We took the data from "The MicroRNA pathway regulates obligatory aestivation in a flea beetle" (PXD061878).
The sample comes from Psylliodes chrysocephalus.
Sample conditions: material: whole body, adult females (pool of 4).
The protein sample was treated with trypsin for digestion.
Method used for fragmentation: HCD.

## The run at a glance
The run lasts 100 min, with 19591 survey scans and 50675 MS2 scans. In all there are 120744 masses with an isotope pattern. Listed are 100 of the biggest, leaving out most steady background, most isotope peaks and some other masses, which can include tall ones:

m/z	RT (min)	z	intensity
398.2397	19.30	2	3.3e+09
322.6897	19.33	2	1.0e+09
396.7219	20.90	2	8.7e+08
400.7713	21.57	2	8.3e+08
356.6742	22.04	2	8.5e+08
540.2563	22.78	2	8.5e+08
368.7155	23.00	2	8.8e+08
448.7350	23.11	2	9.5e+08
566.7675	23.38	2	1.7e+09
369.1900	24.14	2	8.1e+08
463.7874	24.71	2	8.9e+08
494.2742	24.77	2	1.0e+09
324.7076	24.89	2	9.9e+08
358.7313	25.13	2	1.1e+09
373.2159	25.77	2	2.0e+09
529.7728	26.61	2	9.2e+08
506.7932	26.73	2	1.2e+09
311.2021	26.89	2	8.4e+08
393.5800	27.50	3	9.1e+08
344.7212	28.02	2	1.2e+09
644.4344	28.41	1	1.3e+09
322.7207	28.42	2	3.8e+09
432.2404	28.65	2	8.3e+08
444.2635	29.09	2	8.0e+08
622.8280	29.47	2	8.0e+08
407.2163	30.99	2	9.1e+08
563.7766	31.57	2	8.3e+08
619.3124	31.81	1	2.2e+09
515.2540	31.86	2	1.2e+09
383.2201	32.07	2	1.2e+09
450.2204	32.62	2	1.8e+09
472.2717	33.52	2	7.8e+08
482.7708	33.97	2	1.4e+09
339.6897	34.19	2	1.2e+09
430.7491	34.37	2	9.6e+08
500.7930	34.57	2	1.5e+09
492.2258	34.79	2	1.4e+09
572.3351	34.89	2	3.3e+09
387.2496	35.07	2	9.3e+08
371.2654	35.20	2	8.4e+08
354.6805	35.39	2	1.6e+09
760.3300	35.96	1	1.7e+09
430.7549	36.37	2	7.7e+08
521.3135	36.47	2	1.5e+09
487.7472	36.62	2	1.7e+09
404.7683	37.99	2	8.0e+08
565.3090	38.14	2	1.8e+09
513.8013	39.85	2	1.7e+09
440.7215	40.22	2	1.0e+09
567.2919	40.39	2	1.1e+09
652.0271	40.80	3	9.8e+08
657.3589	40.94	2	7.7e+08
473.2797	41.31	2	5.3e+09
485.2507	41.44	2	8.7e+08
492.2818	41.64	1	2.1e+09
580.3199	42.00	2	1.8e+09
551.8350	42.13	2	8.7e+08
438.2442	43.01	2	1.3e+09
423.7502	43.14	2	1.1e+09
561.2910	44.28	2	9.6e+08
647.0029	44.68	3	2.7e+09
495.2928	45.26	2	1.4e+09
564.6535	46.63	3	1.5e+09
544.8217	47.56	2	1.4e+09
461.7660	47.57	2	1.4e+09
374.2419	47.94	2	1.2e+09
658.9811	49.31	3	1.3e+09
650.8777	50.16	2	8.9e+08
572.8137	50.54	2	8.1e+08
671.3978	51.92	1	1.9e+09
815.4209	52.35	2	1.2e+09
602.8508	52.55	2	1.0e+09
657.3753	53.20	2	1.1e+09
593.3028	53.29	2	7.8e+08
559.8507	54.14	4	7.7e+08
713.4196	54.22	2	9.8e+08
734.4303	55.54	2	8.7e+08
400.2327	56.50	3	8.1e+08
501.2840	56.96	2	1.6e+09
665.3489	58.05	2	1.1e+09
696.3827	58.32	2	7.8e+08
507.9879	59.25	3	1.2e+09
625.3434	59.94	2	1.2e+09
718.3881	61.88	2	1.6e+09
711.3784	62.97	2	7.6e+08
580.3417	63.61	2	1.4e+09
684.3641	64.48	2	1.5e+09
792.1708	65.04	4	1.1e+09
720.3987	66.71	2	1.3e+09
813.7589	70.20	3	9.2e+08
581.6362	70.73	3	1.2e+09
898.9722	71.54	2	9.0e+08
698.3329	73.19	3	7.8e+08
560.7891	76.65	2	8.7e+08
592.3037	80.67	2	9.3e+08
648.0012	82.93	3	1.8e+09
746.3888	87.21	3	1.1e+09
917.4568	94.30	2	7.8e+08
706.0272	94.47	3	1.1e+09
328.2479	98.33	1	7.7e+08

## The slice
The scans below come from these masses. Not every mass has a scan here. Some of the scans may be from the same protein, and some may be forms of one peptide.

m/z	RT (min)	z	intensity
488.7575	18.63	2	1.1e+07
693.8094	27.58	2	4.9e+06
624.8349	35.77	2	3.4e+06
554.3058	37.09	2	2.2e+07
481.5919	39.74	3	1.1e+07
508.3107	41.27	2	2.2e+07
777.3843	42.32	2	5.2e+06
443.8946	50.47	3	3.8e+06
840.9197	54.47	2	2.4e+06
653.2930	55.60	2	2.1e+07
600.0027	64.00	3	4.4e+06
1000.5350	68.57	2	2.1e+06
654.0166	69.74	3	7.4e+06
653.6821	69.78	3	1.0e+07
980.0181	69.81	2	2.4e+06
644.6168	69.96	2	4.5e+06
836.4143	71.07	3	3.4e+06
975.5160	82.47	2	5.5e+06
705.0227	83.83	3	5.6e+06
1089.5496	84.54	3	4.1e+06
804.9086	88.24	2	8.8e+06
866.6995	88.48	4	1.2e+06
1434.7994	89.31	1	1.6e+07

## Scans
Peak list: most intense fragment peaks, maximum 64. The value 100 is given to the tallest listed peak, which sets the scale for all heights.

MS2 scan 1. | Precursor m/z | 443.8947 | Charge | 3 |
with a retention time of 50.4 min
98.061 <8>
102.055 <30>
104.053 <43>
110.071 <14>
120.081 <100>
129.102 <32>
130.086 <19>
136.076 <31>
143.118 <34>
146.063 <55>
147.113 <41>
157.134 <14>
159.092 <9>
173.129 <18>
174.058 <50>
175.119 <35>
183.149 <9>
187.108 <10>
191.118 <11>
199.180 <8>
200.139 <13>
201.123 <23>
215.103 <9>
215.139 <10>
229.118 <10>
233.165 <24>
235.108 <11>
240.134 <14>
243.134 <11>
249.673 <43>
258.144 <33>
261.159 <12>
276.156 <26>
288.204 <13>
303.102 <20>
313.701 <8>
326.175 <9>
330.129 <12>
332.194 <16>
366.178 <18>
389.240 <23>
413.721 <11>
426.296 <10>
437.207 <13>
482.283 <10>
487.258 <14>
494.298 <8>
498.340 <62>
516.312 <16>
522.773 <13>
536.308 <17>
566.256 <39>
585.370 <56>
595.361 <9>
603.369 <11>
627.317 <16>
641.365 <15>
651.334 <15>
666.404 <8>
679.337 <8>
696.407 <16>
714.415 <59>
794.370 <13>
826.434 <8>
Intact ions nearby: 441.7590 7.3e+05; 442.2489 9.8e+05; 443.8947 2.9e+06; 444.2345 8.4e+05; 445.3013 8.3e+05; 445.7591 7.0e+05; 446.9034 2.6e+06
Fragment matches: 147.113 is y1 +K | 276.156 is y2 +E | 389.240 is y3 +I | 536.308 is y4 +F | 651.334 is y5 +D | 326.175 is y5++ | 229.118 is b2 +DL | 366.178 is b3 +H | 566.256 is b5 +AE | 679.337 is b6 +L | 794.370 is b7 +D | 129.102 is y1-H2O | 130.086 is y1-NH3 | 258.144 is y2-H2O | 201.123 is a2 | 102.055 is E immonium | 110.071 is H immonium | 120.081 is F immonium
ID: DLHAELDFIEK, 99%

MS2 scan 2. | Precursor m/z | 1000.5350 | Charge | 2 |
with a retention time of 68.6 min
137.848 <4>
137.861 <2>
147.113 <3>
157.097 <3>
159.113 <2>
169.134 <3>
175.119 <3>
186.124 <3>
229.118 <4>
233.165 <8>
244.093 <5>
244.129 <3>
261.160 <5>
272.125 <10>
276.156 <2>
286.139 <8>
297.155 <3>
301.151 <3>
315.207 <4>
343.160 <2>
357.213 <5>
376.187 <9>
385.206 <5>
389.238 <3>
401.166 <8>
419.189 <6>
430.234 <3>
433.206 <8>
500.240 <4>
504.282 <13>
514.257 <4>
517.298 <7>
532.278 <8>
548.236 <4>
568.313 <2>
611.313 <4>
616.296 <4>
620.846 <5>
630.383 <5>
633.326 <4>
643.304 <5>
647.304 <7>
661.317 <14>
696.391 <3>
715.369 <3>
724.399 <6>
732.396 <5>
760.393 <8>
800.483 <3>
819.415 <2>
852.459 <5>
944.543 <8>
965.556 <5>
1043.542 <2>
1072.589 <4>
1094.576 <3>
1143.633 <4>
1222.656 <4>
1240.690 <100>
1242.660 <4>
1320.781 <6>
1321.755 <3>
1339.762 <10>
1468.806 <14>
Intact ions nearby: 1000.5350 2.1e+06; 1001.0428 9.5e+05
Fragment matches: 147.113 is y1 +K | 276.156 is y2 +E | 389.238 is y3 +I | 517.298 is y4 +Q | 630.383 is y5 +I | 800.483 is y7 +GL | 944.543 is y9 +GS | 1072.589 is y10 +Q | 1143.633 is y11 +A | 1240.690 is y12 +P | 620.846 is y12++ | 1339.762 is y13 +V | 1468.806 is y14 +E | 261.160 is b2 +FL | 376.187 is b3 +D | 433.206 is b4 +G | 532.278 is b5 +V | 661.317 is b6 +E | 760.393 is b7 +V | 1222.656 is y12-H2O | 1321.755 is y13-H2O | 514.257 is b5-H2O | 643.304 is b6-H2O | 233.165 is a2 | 504.282 is a5 | 633.326 is a6 | 732.396 is a7 | 157.097 is int GV | 229.118 is int LD | 272.125 is int DGV | 286.139 is int LDG | 297.155 is int PAQ | 385.206 is int LDGV | 401.166 is int DGVE
ID: FLDGVEVPAQGSGLIQIEK, 99%

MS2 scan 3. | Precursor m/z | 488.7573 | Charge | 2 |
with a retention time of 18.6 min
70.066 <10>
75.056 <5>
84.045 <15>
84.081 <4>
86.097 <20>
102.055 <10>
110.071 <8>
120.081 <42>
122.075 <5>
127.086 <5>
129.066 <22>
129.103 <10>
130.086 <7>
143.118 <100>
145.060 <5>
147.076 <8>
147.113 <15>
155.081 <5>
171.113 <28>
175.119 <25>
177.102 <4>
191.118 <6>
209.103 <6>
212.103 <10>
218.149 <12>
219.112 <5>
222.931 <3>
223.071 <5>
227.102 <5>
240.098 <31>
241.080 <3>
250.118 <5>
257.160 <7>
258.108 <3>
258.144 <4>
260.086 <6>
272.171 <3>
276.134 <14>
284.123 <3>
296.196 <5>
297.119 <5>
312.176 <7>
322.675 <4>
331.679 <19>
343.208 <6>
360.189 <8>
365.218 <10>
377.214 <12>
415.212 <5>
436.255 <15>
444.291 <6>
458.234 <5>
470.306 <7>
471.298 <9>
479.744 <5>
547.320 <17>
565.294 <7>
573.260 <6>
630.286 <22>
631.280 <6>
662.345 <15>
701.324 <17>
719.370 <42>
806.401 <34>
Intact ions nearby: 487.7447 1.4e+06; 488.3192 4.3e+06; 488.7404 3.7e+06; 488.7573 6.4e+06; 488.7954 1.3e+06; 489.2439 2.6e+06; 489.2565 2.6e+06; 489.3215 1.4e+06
Fragment matches: 175.119 is y1 +R | 377.214 is y3 +TT | 547.320 is y5 +GI | 662.345 is y6 +D | 331.679 is y6++ | 719.370 is y7 +G | 360.189 is y7++ | 806.401 is y8 +S | 171.113 is b2 +GI | 258.144 is b3 +S | 322.675 is y6-H2O++ | 143.118 is a2 | 479.744 is prec-H2O++ | 145.060 is int SG | 260.086 is int SGD | 86.097 is L/I immonium
ID: GISGDGITTR, 99%

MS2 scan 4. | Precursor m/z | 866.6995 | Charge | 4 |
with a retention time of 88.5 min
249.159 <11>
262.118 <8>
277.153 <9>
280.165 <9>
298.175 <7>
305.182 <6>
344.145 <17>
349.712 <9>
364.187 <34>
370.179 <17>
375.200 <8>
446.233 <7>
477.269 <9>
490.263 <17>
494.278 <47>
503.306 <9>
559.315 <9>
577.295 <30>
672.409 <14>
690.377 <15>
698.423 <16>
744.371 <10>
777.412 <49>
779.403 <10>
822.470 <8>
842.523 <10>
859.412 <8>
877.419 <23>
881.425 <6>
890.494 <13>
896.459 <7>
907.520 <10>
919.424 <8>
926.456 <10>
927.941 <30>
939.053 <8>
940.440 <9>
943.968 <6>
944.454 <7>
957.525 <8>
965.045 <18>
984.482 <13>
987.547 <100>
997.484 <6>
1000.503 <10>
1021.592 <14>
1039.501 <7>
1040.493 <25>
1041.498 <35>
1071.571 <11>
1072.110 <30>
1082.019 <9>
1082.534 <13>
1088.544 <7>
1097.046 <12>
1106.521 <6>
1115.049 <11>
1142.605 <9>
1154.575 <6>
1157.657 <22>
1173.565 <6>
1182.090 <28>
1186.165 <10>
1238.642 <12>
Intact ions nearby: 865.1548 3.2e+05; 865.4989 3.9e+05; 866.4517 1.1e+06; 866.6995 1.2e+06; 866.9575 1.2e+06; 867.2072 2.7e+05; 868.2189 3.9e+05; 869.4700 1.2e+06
Fragment matches: 375.200 is y3 +AER | 446.233 is y4 +A | 559.315 is y5 +L | 280.165 is y5++ | 672.409 is y6 +L | 842.523 is y8 +GI | 957.525 is y9 +D | 1071.571 is y10 +N | 1142.605 is y11 +A | 779.403 is y23+++ | 277.153 is b2 +LY | 249.159 is a2
ID: LYQVEYAMEAISHAGTC(+57.02)LGILANDGILLAAER via the M+1 peak, 85%; alternatively anything else, 15%

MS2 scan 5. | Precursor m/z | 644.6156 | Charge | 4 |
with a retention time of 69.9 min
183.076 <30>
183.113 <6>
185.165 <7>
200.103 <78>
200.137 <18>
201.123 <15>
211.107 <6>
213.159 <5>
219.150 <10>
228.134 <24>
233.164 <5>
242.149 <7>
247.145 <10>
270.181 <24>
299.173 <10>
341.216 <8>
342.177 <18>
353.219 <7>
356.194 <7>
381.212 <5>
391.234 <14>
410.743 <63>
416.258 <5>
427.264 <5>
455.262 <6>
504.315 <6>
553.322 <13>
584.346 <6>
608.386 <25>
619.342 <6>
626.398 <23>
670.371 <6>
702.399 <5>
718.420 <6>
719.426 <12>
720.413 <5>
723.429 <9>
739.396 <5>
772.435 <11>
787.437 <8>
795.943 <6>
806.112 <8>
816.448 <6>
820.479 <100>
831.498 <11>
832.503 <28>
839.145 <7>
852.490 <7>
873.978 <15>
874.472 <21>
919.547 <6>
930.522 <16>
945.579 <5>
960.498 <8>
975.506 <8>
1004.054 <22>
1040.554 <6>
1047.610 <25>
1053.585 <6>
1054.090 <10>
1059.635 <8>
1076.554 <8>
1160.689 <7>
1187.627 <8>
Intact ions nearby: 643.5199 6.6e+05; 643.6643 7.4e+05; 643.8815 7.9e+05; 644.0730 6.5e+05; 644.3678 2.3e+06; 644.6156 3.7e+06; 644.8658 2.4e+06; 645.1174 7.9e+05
Fragment matches: 416.258 is y3 +QLR | 553.322 is y4 +H | 723.429 is y6 +GI | 820.479 is y7 +P | 410.743 is y7++ | 919.547 is y8 +V | 1047.610 is y10 +GA | 1160.689 is y11 +I | 873.978 is y16++ | 930.522 is y17++ +L | 1004.054 is y18++ +F | 1053.585 is y19++ +V | 200.103 is b2 +AQ | 299.173 is b3 +V | 356.194 is b4 +G | 183.076 is b2-NH3 | 185.165 is int IV-CO | 200.137 is int QV-CO | 213.159 is int IV | 219.150 is int VF-CO | 228.134 is int QV | 242.149 is int QL | 247.145 is int VF | 270.181 is int VGI | 341.216 is int IGAV | 874.472 is y16++ isotope | 1054.090 is y19++ isotope
ID: AQVGIVFLDEVDKIGAVPGIHQLR via the M+1 peak, 99%

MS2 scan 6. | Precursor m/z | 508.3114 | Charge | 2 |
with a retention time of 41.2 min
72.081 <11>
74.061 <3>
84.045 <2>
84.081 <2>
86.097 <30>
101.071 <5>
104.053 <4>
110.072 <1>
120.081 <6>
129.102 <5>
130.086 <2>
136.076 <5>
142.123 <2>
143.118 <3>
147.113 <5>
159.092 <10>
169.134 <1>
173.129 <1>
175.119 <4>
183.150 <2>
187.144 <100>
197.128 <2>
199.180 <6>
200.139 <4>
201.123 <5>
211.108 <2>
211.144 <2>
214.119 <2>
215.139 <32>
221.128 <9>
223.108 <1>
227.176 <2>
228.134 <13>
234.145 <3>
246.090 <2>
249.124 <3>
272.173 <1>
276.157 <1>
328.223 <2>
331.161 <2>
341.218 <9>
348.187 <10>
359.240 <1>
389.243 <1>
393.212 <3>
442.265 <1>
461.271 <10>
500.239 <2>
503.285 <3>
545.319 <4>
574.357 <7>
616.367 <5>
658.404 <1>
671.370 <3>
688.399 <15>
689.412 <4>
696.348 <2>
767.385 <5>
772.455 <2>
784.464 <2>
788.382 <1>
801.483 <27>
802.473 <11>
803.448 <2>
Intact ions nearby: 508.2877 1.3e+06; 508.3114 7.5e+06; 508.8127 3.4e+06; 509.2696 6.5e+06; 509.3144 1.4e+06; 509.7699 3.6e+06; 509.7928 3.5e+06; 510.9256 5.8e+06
Fragment matches: 147.113 is y1 +K | 234.145 is y2 +S | 348.187 is y3 +N | 461.271 is y4 +L | 574.357 is y5 +I | 688.399 is y6 +N | 801.483 is y7 +I | 215.139 is b2 +TI | 328.223 is b3 +I | 442.265 is b4 +N | 129.102 is y1-H2O | 130.086 is y1-NH3 | 331.161 is y3-NH3 | 671.370 is y6-NH3 | 197.128 is b2-H2O | 74.061 is a1 | 187.144 is a2 | 199.180 is int II-CO | 200.139 is int IN-CO | 227.176 is int II | 228.134 is int IN | 341.218 is int IIN | 84.081 is K-NH3 immonium | 86.097 is L/I immonium
ID: TIINILNSK, 99%

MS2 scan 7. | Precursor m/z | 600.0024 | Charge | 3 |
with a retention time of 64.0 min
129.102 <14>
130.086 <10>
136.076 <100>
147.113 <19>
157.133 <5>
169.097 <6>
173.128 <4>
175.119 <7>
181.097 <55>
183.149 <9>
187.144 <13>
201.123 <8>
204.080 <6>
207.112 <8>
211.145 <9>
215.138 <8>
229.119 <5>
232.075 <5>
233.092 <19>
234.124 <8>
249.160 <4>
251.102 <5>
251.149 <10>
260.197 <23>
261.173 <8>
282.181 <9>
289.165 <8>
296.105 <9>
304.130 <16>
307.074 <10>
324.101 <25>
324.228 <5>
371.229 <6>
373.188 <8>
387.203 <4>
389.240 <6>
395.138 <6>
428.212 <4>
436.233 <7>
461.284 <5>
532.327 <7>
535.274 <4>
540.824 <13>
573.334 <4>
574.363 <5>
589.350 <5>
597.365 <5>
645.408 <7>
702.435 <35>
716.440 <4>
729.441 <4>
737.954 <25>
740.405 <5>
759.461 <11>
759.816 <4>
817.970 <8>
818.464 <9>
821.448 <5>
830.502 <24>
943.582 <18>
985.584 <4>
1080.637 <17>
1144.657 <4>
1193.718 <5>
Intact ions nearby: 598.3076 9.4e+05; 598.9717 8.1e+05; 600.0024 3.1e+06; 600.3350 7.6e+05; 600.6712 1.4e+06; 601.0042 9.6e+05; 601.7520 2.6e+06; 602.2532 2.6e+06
Fragment matches: 147.113 is y1 +K | 260.197 is y2 +I | 389.240 is y3 +E | 589.350 is y5 +TV | 702.435 is y6 +I | 759.461 is y7 +G | 830.502 is y8 +A | 943.582 is y9 +L | 1080.637 is y10 +H | 540.824 is y10++ | 1193.718 is y11 +L | 597.365 is y11++ | 737.954 is y14++ +APL | 817.970 is y15++ +C(+57.02) | 324.101 is b2 +YC(+57.02) | 395.138 is b3 +A | 428.212 is b7++ | 129.102 is y1-H2O | 130.086 is y1-NH3 | 371.229 is y3-H2O | 729.441 is y14-NH3++ | 296.105 is a2 | 169.097 is int AP | 173.128 is int TV-CO | 183.149 is int PL-CO | 187.144 is int IT-CO | 201.123 is int TV | 204.080 is int C(+57.02)A-CO | 211.145 is int PL | 215.138 is int IT | 229.119 is int VE | 232.075 is int C(+57.02)A | 251.149 is int LH | 282.181 is int APL | 324.228 is int PLL | 461.284 is int PLLH | 645.408 is int PLLHLA | 136.076 is Y immonium
ID: YC(+57.02)APLLHLAGITVEIK, 99%

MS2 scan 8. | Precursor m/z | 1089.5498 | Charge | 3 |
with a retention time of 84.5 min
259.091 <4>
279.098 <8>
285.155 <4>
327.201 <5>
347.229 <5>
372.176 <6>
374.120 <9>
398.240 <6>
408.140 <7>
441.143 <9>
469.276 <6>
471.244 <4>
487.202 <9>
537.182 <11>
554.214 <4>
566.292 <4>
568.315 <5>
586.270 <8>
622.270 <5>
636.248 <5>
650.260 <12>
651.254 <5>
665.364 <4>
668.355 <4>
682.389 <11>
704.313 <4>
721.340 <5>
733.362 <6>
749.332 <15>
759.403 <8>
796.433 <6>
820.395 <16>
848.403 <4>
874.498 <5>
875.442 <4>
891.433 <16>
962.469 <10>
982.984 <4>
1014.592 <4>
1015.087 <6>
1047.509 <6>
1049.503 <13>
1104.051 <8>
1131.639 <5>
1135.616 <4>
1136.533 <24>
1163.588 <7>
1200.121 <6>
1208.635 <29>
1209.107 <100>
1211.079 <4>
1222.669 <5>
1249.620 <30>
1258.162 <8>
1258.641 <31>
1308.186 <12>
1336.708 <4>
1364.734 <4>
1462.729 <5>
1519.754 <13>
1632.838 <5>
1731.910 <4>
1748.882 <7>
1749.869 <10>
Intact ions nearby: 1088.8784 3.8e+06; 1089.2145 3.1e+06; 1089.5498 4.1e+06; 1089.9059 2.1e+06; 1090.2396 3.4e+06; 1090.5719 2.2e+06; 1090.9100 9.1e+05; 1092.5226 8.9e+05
Fragment matches: 347.229 is y3 +SIK | 1131.639 is y10 | 1748.882 is y15 | 982.984 is y17++ +N(+0.98)T | 1047.509 is y18++ +E | 1104.051 is y19++ +I | 1209.107 is y21++ +PI | 1258.641 is y22++ +V | 1308.186 is y23++ +V | 1364.734 is y24++ +L | 279.098 is b2 +YD | 408.140 is b3 +E | 537.182 is b4 +E | 650.260 is b5 +L | 749.332 is b6 +V | 848.403 is b7 +V | 1200.121 is y21-H2O++ | 1249.620 is y22-H2O++ | 622.270 is a5 | 721.340 is a6 | 259.091 is int EE | 372.176 is int EEL | 374.120 is int DEE | 471.244 is int EELV | 487.202 is int DEEL
ID: YDEELVVPIIEN(+0.98)TPFEEDLRDSLAESIK via the M+2 peak, 90%

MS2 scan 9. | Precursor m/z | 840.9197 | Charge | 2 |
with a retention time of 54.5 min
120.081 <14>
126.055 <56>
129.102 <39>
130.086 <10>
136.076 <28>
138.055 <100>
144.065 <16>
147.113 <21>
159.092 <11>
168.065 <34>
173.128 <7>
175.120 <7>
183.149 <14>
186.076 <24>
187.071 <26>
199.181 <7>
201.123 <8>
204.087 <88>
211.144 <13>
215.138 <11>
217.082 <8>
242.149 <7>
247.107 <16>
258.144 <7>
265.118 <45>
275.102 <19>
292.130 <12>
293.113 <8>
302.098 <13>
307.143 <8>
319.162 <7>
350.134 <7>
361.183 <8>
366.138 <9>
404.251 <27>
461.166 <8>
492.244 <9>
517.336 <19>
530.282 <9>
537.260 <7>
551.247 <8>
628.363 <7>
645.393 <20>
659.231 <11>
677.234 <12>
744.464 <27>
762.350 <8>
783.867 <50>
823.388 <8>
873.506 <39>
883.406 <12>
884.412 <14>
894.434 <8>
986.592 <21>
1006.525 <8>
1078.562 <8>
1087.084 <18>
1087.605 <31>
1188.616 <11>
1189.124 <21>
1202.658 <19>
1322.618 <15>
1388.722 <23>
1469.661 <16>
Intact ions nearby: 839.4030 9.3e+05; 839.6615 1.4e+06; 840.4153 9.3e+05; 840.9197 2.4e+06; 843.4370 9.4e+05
Fragment matches: 147.113 is y1 +K | 404.251 is y4 +GSI | 517.336 is y5 +I | 645.393 is y6 +Q | 744.464 is y7 +V | 873.506 is y8 +E | 986.592 is y9 +L | 1202.658 is y11 +DT | 1388.722 is y13 +GE | 293.113 is b2 +EY | 350.134 is b3 +G | 129.102 is y1-H2O | 130.086 is y1-NH3 | 628.363 is y6-NH3 | 275.102 is b2-H2O | 461.166 is b4-H2O | 677.234 is b6-H2O | 265.118 is a2 | 258.144 is int IGS | 302.098 is int GED | 136.076 is Y immonium
ID: EYGEDTLEVQIGSIK, 99%

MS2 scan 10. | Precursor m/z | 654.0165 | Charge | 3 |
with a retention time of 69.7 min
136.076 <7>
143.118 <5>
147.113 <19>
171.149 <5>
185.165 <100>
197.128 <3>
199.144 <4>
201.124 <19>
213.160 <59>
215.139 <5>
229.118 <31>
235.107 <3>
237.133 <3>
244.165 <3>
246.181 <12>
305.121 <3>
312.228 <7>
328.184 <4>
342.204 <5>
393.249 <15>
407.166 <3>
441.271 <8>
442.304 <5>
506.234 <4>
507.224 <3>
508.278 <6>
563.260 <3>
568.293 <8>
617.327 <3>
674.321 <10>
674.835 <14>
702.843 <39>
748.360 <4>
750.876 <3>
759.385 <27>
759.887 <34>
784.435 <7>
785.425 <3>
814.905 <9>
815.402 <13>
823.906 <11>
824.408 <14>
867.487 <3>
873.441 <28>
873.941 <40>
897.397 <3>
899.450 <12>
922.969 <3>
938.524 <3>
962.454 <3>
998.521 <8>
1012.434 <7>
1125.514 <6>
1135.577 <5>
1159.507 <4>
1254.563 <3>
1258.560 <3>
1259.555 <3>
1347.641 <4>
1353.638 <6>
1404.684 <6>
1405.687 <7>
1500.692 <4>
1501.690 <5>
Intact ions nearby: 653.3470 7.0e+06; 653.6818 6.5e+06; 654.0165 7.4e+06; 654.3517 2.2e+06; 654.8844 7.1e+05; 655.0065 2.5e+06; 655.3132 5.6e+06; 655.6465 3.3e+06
Fragment matches: 147.113 is y1 +K | 246.181 is y2 +V | 393.249 is y3 +F | 197.128 is y3++ | 508.278 is y4 +D | 899.450 is y7 +DYL | 998.521 is y8 +V | 1135.577 is y9 +H | 568.293 is y9++ | 1404.684 is y12 +GPD | 702.843 is y12++ | 759.385 is y13++ +I | 823.906 is y14++ +E | 873.441 is y15++ +V | 922.969 is y16++ +V | 213.160 is b2 +LV | 312.228 is b3 +V | 441.271 is b4 +E | 750.876 is y13-NH3++ | 814.905 is y14-H2O++ | 185.165 is a2 | 171.149 is int VV-CO | 199.144 is int VV | 201.124 is int VE-CO | 229.118 is int VE | 237.133 is int HV | 328.184 is int VVE | 342.204 is int VEI | 407.166 is int GPDH | 136.076 is Y immonium | 759.887 is y13++ isotope | 815.402 is y14-H2O++ isotope | 824.408 is y14++ isotope | 873.941 is y15++ isotope | 1405.687 is y12 isotope
ID: LVVEIGPDHVDYLDFVK via the M+2 peak, 99%

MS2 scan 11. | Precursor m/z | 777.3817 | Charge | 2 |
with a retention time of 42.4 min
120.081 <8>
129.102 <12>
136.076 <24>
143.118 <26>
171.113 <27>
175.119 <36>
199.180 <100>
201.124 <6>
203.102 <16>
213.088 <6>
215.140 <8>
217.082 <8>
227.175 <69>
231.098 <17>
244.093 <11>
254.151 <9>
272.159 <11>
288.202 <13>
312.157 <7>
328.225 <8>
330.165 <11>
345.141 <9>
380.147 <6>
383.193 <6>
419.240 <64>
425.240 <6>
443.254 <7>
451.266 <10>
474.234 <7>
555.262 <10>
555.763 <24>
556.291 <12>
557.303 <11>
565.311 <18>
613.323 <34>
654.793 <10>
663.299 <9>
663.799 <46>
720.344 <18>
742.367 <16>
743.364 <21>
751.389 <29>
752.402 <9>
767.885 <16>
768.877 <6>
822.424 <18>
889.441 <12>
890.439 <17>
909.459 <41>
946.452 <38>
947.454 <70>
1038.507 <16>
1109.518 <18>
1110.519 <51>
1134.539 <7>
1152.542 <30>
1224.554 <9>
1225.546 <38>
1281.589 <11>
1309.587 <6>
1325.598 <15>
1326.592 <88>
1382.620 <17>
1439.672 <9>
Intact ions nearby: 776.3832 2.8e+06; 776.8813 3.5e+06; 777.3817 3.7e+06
Fragment matches: 175.119 is y1 +R | 288.202 is y2 +L | 451.266 is y3 +Y | 565.311 is y4 +N | 751.389 is y5 +W | 822.424 is y6 +A | 909.459 is y7 +S | 1038.507 is y8 +E | 1152.542 is y9 +N | 1281.589 is y10 +E | 1382.620 is y11 +T | 171.113 is b2 +AV | 272.159 is b3 +T | 1134.539 is y9-H2O | 254.151 is b3-H2O | 383.193 is b4-H2O | 143.118 is a2 | 312.157 is int VTE-H2O | 330.165 is int VTE | 345.141 is int TEN | 136.076 is Y immonium
ID: AVTENESAWNYLR via the M+1 peak, 90%

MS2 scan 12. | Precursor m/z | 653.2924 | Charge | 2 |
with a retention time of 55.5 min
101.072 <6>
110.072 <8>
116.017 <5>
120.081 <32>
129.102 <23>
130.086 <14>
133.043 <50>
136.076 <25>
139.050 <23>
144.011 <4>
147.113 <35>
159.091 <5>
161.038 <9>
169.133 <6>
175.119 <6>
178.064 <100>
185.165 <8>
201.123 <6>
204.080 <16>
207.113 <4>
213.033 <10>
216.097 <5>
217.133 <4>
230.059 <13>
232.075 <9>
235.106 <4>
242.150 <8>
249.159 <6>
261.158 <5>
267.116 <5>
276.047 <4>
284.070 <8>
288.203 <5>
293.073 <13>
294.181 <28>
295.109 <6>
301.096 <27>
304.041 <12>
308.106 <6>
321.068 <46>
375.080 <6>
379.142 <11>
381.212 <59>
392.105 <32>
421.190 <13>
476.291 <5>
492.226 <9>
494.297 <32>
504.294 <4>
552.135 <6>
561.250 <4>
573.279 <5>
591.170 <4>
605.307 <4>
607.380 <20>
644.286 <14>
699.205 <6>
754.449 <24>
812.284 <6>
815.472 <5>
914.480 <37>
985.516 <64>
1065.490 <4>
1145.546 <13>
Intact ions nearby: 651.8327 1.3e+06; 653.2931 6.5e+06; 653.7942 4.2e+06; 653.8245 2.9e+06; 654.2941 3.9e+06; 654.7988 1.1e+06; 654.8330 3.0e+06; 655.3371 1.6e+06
Fragment matches: 147.113 is y1 +K | 294.181 is y2 +F | 381.212 is y3 +S | 494.297 is y4 +L | 607.380 is y5 +L | 754.449 is y6 +F | 914.480 is y7 +C(+57.02) | 985.516 is y8 +A | 1145.546 is y9 +C(+57.02) | 573.279 is y9++ | 321.068 is b2 +C(+57.02)C(+57.02) | 392.105 is b3 +A | 552.135 is b4 +C(+57.02) | 699.205 is b5 +F | 812.284 is b6 +L | 129.102 is y1-H2O | 130.086 is y1-NH3 | 476.291 is y4-H2O | 133.043 is a1 | 293.073 is a2 | 644.286 is prec-H2O++ | 201.123 is int LS | 204.080 is int C(+57.02)A-CO | 207.113 is int SF-CO | 232.075 is int C(+57.02)A | 235.106 is int SF | 261.158 is int FL | 308.106 is int C(+57.02)F | 379.142 is int AC(+57.02)F | 421.190 is int C(+57.02)FL | 492.226 is int AC(+57.02)FL | 120.081 is F immonium
ID: C(+57.02)C(+57.02)AC(+57.02)FLLSFK, 99%

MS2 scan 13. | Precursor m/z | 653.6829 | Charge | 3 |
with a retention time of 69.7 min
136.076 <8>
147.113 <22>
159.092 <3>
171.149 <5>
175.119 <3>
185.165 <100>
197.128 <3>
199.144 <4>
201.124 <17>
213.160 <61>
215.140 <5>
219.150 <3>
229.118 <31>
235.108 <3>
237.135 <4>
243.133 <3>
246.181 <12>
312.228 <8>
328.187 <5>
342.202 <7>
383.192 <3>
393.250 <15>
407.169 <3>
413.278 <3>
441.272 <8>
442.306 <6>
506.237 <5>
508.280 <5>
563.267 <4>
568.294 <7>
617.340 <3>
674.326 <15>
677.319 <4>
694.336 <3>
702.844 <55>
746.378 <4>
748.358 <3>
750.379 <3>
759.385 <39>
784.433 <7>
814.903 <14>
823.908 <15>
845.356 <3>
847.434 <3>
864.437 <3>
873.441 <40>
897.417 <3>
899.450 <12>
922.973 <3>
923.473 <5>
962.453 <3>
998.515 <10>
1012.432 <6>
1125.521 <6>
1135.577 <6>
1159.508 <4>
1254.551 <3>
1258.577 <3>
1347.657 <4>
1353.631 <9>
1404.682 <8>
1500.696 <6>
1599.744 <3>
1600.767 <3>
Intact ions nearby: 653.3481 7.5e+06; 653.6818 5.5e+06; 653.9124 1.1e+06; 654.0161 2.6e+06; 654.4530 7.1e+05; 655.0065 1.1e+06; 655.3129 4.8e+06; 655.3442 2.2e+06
Fragment matches: 147.113 is y1 +K | 246.181 is y2 +V | 393.250 is y3 +F | 197.128 is y3++ | 508.280 is y4 +D | 899.450 is y7 +DYL | 998.515 is y8 +V | 1135.577 is y9 +H | 568.294 is y9++ | 1347.657 is y11 +PD | 674.326 is y11++ | 1404.682 is y12 +G | 702.844 is y12++ | 759.385 is y13++ +I | 823.908 is y14++ +E | 873.441 is y15++ +V | 922.973 is y16++ +V | 213.160 is b2 +LV | 312.228 is b3 +V | 441.272 is b4 +E | 694.336 is y12-NH3++ | 750.379 is y13-H2O++ | 814.903 is y14-H2O++ | 864.437 is y15-H2O++ | 185.165 is a2 | 413.278 is a4 | 171.149 is int VV-CO | 199.144 is int VV | 201.124 is int VE-CO | 215.140 is int EI-CO | 229.118 is int VE | 237.135 is int HV | 243.133 is int EI | 328.187 is int VVE | 342.202 is int VEI | 383.192 is int IGPD | 407.169 is int GPDH | 136.076 is Y immonium | 923.473 is y16++ isotope
ID: LVVEIGPDHVDYLDFVK via the M+1 peak, 99%

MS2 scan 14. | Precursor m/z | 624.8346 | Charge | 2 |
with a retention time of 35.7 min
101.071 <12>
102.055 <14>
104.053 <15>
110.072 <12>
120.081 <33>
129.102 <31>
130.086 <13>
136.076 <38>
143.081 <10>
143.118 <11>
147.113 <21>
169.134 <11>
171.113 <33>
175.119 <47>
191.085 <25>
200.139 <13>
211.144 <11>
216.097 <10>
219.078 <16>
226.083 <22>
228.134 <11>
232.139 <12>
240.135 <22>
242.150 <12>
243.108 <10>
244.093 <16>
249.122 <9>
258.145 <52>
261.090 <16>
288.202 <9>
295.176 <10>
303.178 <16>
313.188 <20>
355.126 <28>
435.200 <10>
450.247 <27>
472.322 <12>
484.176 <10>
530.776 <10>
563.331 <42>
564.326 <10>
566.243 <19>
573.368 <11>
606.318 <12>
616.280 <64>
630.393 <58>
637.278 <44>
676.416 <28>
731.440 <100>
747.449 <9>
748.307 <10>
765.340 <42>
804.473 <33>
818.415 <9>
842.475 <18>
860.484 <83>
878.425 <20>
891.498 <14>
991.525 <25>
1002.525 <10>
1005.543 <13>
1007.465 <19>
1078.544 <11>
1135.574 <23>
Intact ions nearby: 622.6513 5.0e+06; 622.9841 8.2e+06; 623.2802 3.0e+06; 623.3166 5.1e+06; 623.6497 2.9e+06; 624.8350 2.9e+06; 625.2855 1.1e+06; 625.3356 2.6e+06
Fragment matches: 175.119 is y1 +R | 288.202 is y2 +I | 472.322 is y4 +AL | 573.368 is y5 +T | 630.393 is y6 +G | 731.440 is y7 +T | 860.484 is y8 +E | 991.525 is y9 +M | 1078.544 is y10 +S | 1135.574 is y11 +G | 171.113 is b2 +LG | 258.145 is b3 +S | 842.475 is y8-H2O | 530.776 is y10-H2O++ | 240.135 is b3-H2O | 143.118 is a2 | 102.055 is E immonium | 104.053 is M immonium
ID: LGSMETGTALIR, 99%

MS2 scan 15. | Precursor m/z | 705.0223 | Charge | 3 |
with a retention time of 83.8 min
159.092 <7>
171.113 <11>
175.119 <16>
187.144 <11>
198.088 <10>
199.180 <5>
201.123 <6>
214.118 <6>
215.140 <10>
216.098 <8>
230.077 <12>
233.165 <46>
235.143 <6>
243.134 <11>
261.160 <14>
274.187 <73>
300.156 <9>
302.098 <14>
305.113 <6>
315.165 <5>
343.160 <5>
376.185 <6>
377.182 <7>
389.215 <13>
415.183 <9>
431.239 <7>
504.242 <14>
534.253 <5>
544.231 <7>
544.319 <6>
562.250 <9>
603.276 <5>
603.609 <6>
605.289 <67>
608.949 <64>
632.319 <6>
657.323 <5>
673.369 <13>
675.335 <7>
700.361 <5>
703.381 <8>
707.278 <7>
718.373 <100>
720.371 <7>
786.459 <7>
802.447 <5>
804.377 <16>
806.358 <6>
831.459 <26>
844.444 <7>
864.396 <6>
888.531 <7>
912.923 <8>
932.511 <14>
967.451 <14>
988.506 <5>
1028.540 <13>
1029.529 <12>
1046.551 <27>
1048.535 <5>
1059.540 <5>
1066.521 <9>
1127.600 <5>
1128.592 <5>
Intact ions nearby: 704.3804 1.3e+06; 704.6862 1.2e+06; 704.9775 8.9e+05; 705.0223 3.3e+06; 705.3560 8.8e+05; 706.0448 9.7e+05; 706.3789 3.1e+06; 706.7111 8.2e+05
Fragment matches: 175.119 is y1 +R | 274.187 is y2 +V | 389.215 is y3 +D | 504.242 is y4 +D | 605.289 is y5 +T | 718.373 is y6 +L | 831.459 is y7 +L | 932.511 is y8 +T | 1046.551 is y9 +N | 261.160 is b2 +LF | 376.185 is b3 +D | 562.250 is b5 +GE | 675.335 is b6 +L | 804.377 is b7 +E | 967.451 is b8 +Y | 700.361 is y6-H2O | 1028.540 is y9-H2O | 1029.529 is y9-NH3 | 1127.600 is y10-H2O | 1128.592 is y10-NH3 | 657.323 is b6-H2O | 233.165 is a2 | 534.253 is a5 | 187.144 is int TL-CO | 198.088 is int NT-H2O | 214.118 is int VN | 215.140 is int TL | 216.098 is int NT | 243.134 is int EL | 300.156 is int GEL | 302.098 is int DGE | 315.165 is int VNT | 377.182 is int YVN | 415.183 is int DGEL
ID: LFDGELEYVNTLLTDDVR via the M+1 peak, 99%

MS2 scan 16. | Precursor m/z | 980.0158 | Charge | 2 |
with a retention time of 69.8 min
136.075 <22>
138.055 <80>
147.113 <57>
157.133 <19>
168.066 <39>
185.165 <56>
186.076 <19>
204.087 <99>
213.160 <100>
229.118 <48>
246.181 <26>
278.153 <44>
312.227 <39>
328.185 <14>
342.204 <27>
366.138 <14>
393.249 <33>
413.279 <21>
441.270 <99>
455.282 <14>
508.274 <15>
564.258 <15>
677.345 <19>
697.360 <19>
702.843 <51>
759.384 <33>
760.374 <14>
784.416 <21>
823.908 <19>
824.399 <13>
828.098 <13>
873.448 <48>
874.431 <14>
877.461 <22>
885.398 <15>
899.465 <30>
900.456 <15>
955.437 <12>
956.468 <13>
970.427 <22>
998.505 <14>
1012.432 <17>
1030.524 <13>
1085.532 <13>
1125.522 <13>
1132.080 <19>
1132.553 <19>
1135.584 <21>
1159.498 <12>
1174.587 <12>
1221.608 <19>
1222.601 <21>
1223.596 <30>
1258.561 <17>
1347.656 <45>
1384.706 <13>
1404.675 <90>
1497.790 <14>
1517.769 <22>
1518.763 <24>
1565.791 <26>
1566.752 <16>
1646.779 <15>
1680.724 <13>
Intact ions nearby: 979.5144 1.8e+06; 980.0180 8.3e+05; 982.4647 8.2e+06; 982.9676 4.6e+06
Fragment matches: 147.113 is y1 +K | 246.181 is y2 +V | 393.249 is y3 +F | 508.274 is y4 +D | 784.416 is y6 +YL | 899.465 is y7 +D | 998.505 is y8 +V | 1135.584 is y9 +H | 1347.656 is y11 +PD | 1404.675 is y12 +G | 702.843 is y12++ | 1517.769 is y13 +I | 759.384 is y13++ | 1646.779 is y14 +E | 823.908 is y14++ | 873.448 is y15++ +V | 213.160 is b2 +LV | 312.227 is b3 +V | 441.270 is b4 +E | 1565.791 is b14 | 185.165 is a2 | 229.118 is int VE | 328.185 is int VVE | 342.204 is int VEI | 136.075 is Y immonium | 1518.763 is y13 isotope
ID: LVVEIGPDHVDYLDFVK via the M+1 peak, 99%

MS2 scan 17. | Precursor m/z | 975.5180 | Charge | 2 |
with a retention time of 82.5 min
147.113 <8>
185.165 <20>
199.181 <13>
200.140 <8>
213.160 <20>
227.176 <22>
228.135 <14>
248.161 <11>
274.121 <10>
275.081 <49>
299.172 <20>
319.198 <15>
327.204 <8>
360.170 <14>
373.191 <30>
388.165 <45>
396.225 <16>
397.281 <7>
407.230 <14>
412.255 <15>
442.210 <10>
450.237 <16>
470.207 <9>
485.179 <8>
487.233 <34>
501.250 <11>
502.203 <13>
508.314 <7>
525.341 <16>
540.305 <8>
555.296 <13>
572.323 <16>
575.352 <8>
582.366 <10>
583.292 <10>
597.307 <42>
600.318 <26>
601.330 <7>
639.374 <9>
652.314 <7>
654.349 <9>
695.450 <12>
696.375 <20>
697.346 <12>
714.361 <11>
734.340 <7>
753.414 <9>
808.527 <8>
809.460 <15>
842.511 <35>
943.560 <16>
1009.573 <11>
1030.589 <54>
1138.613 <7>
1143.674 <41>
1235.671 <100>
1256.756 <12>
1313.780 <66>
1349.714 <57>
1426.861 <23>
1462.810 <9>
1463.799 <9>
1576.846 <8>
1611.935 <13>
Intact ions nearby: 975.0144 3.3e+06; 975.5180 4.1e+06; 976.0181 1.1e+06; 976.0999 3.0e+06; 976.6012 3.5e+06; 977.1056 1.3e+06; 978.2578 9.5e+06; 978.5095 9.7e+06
Fragment matches: 147.113 is y1 +K | 248.161 is y2 +T | 319.198 is y3 +A | 450.237 is y4 +M | 597.307 is y5 +F | 696.375 is y6 +V | 809.460 is y7 +L | 1009.573 is y9 +SL | 1138.613 is y10 +E | 1235.671 is y11 +P | 1349.714 is y12 +N | 1462.810 is y13 +I | 1576.846 is y14 +N | 213.160 is b2 +VL | 373.191 is b3 +C(+57.02) | 487.233 is b4 +N | 600.318 is b5 +I | 714.361 is b6 +N | 470.207 is b4-NH3 | 583.292 is b5-NH3 | 185.165 is a2 | 572.323 is a5 | 199.181 is int LL-CO | 200.140 is int NI-CO | 227.176 is int LL | 228.135 is int NI | 274.121 is int LC(+57.02) | 275.081 is int C(+57.02)N | 388.165 is int LC(+57.02)N | 501.250 is int LC(+57.02)NI | 540.305 is int PESLL | 639.374 is int PESLLV
ID: VLC(+57.02)NINPESLLVFMATK via the M+1 peak, 99%

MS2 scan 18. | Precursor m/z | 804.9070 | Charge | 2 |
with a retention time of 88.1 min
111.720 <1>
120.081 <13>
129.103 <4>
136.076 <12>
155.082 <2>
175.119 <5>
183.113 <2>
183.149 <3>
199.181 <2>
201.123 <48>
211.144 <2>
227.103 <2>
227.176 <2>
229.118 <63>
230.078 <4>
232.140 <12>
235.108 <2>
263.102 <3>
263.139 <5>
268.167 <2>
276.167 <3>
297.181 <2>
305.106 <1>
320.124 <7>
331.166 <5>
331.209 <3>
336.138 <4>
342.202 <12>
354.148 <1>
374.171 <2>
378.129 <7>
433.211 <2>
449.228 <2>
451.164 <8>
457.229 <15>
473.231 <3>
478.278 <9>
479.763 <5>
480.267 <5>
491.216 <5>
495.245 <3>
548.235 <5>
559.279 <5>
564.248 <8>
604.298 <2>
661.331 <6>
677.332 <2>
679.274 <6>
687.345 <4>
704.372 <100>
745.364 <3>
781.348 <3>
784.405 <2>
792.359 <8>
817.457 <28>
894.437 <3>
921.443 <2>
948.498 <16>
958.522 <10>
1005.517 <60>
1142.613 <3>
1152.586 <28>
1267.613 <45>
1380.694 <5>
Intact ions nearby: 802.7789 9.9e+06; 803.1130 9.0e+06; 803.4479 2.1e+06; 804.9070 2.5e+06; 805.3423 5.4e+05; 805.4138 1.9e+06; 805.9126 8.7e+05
Fragment matches: 175.119 is y1 +R | 232.140 is y2 +G | 331.209 is y3 +V | 478.278 is y4 +F | 704.372 is y6 +PE | 817.457 is y7 +I | 948.498 is y8 +M | 1005.517 is y9 +G | 1152.586 is y10 +F | 1267.613 is y11 +D | 1380.694 is y12 +I | 229.118 is b2 +DL | 342.202 is b3 +I | 457.229 is b4 +D | 604.298 is b5 +F | 792.359 is b7 +GM | 687.345 is y6-NH3 | 201.123 is a2 | 183.149 is int IP-CO | 199.181 is int LI-CO | 211.144 is int IP | 227.103 is int PE | 227.176 is int LI | 235.108 is int DF-CO | 263.102 is int DF | 320.124 is int DFG | 336.138 is int FGM | 374.171 is int PEF | 433.211 is int IDFG | 451.164 is int DFGM | 120.081 is F immonium
ID: DLIDFGMIPEFVGR, 99%

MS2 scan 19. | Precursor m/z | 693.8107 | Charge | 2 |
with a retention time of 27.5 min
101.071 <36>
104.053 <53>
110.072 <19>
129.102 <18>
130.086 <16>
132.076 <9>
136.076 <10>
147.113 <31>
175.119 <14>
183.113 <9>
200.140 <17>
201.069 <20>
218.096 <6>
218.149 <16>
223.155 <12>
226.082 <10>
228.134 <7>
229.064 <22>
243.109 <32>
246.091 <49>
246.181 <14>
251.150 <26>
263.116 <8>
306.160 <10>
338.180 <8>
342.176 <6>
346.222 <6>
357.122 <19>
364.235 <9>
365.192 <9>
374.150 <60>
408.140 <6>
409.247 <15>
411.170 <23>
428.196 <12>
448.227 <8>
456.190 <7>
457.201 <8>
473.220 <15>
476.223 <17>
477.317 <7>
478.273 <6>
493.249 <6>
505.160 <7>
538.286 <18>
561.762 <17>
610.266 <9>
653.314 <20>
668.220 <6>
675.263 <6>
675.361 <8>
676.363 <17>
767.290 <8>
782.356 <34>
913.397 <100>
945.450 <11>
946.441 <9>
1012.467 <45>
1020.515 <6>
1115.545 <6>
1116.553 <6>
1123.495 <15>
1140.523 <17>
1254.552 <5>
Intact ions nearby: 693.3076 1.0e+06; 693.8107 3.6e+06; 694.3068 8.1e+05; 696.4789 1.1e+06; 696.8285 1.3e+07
Fragment matches: no assignments
ID: none found

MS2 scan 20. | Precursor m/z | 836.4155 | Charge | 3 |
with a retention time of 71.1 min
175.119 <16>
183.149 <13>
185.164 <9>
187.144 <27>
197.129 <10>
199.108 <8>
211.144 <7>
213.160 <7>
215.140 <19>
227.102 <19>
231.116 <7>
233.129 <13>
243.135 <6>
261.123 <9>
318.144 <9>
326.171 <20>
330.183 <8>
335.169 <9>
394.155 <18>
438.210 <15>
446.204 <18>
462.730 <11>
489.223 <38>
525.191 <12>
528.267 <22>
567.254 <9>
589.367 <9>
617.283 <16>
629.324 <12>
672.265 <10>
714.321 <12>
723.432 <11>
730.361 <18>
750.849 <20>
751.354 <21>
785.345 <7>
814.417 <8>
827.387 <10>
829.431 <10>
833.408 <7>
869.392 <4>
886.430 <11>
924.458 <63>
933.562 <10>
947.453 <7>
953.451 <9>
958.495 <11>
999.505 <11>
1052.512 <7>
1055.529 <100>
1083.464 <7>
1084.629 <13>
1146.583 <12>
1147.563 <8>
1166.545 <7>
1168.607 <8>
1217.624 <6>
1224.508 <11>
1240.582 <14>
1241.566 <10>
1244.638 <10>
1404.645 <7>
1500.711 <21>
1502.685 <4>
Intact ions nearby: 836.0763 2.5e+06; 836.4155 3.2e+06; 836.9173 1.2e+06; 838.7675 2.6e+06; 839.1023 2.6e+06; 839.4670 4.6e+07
Fragment matches: 175.119 is y1 +R | 489.223 is y4 +PGC(+57.02) | 617.283 is y5 +Q | 730.361 is y6 +L | 829.431 is y7 +V | 1055.529 is y9 +PE | 528.267 is y9++ | 1168.607 is y10 +L | 1224.508 is b11 | 446.204 is b5-H2O | 326.171 is int PEV
ID: YGGVSTIEEC(+57.02)QLLPEVLQPGC(+57.02)R via the M+2 peak, 90%

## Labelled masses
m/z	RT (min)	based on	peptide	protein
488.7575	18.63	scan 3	GISGDGITTR	Cellulase (A0A9P0CYL9)
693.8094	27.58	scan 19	unassigned	-
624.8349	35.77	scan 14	LGSMETGTALIR	Tripeptidyl-peptidase 2 (A0A9P0CNZ8)
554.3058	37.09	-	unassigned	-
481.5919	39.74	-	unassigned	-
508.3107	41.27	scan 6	TIINILNSK	Proteasome subunit alpha type (A0A9P0D806)
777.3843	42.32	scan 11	AVTENESAWNYLR via the M+1 peak	Protein farnesyltransferase/geranylgeranyltransferase type-1 subunit alpha (A0A9P0GL21)
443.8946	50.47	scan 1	DLHAELDFIEK	Protein farnesyltransferase/geranylgeranyltransferase type-1 subunit alpha (A0A9P0GL21)
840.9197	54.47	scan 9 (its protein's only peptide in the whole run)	EYGEDTLEVQIGSIK	Adenine phosphoribosyltransferase (A0A9P0CFG7) (rests on one peptide)
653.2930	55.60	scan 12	C(+57.02)C(+57.02)AC(+57.02)FLLSFK	Cellulase (A0A9P0CYL9)
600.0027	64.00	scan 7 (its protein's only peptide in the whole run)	YC(+57.02)APLLHLAGITVEIK	Acylglycerol kinase, mitochondrial (A0A9P0G3J8) (rests on one peptide)
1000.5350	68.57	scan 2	FLDGVEVPAQGSGLIQIEK	Tripeptidyl-peptidase 2 (A0A9P0CNZ8)
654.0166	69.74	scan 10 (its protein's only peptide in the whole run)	LVVEIGPDHVDYLDFVK via the M+2 peak	Acylglycerol kinase, mitochondrial (A0A9P0G3J8) (rests on one peptide)
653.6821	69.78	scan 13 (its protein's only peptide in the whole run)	LVVEIGPDHVDYLDFVK via the M+1 peak	Acylglycerol kinase, mitochondrial (A0A9P0G3J8) (rests on one peptide)
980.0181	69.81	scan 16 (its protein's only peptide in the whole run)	LVVEIGPDHVDYLDFVK via the M+1 peak	Acylglycerol kinase, mitochondrial (A0A9P0G3J8) (rests on one peptide)
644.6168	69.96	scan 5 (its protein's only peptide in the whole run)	AQVGIVFLDEVDKIGAVPGIHQLR via the M+1 peak	ClpX-type ZB domain-containing protein (A0A9P0CI10) (rests on one peptide)
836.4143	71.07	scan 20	YGGVSTIEEC(+57.02)QLLPEVLQPGC(+57.02)R via the M+2 peak	Cellulase (A0A9P0CYL9)
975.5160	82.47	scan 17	VLC(+57.02)NINPESLLVFMATK via the M+1 peak	Tripeptidyl-peptidase 2 (A0A9P0CNZ8)
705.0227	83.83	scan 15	LFDGELEYVNTLLTDDVR via the M+1 peak	Protein farnesyltransferase/geranylgeranyltransferase type-1 subunit alpha (A0A9P0GL21)
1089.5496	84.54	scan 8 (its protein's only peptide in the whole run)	YDEELVVPIIEN(+0.98)TPFEEDLRDSLAESIK via the M+2 peak	Probable methylthioribulose-1-phosphate dehydratase (A0A9P0CI87) (rests on one peptide)
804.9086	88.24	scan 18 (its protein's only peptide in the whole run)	DLIDFGMIPEFVGR	ClpX-type ZB domain-containing protein (A0A9P0CI10) (rests on one peptide)
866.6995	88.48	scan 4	LYQVEYAMEAISHAGTC(+57.02)LGILANDGILLAAER via the M+1 peak	Proteasome subunit alpha type (A0A9P0D806)
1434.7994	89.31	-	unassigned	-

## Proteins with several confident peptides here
- Scans 1, 11 and 15: 3 peptides of Protein farnesyltransferase/geranylgeranyltransferase type-1 subunit alpha (PSYICH_LOCUS13924, A0A9P0GL21). These scans cover residues 99-109, 167-184 and 220-232 of its 332 residues.
- Scans 2, 14 and 17: 3 peptides of Tripeptidyl-peptidase 2 (PSYICH_LOCUS4448, A0A9P0CNZ8). These scans cover residues 303-314, 495-513 and 1100-1116 of its 1257 residues.
- Scans 3, 12 and 20: 3 peptides of Cellulase (PSYICH_LOCUS12402, A0A9P0CYL9). These scans cover residues 31-40, 124-133 and 188-209 of its 243 residues.
- Scans 4 and 6: 2 peptides of Proteasome subunit alpha type (PSYICH_LOCUS15037, A0A9P0D806). These scans cover residues 18-49 and 223-231 of its 259 residues.
- Scans 5 and 18: 2 peptides of ClpX-type ZB domain-containing protein (PSYICH_LOCUS1480, A0A9P0CI10). These scans cover residues 310-333 and 446-459 of its 587 residues.
- Scans 7, 10, 13 and 16: 2 peptides of Acylglycerol kinase, mitochondrial (PSYICH_LOCUS854, A0A9P0G3J8). These scans cover residues 86-101 and 342-358 of its 425 residues.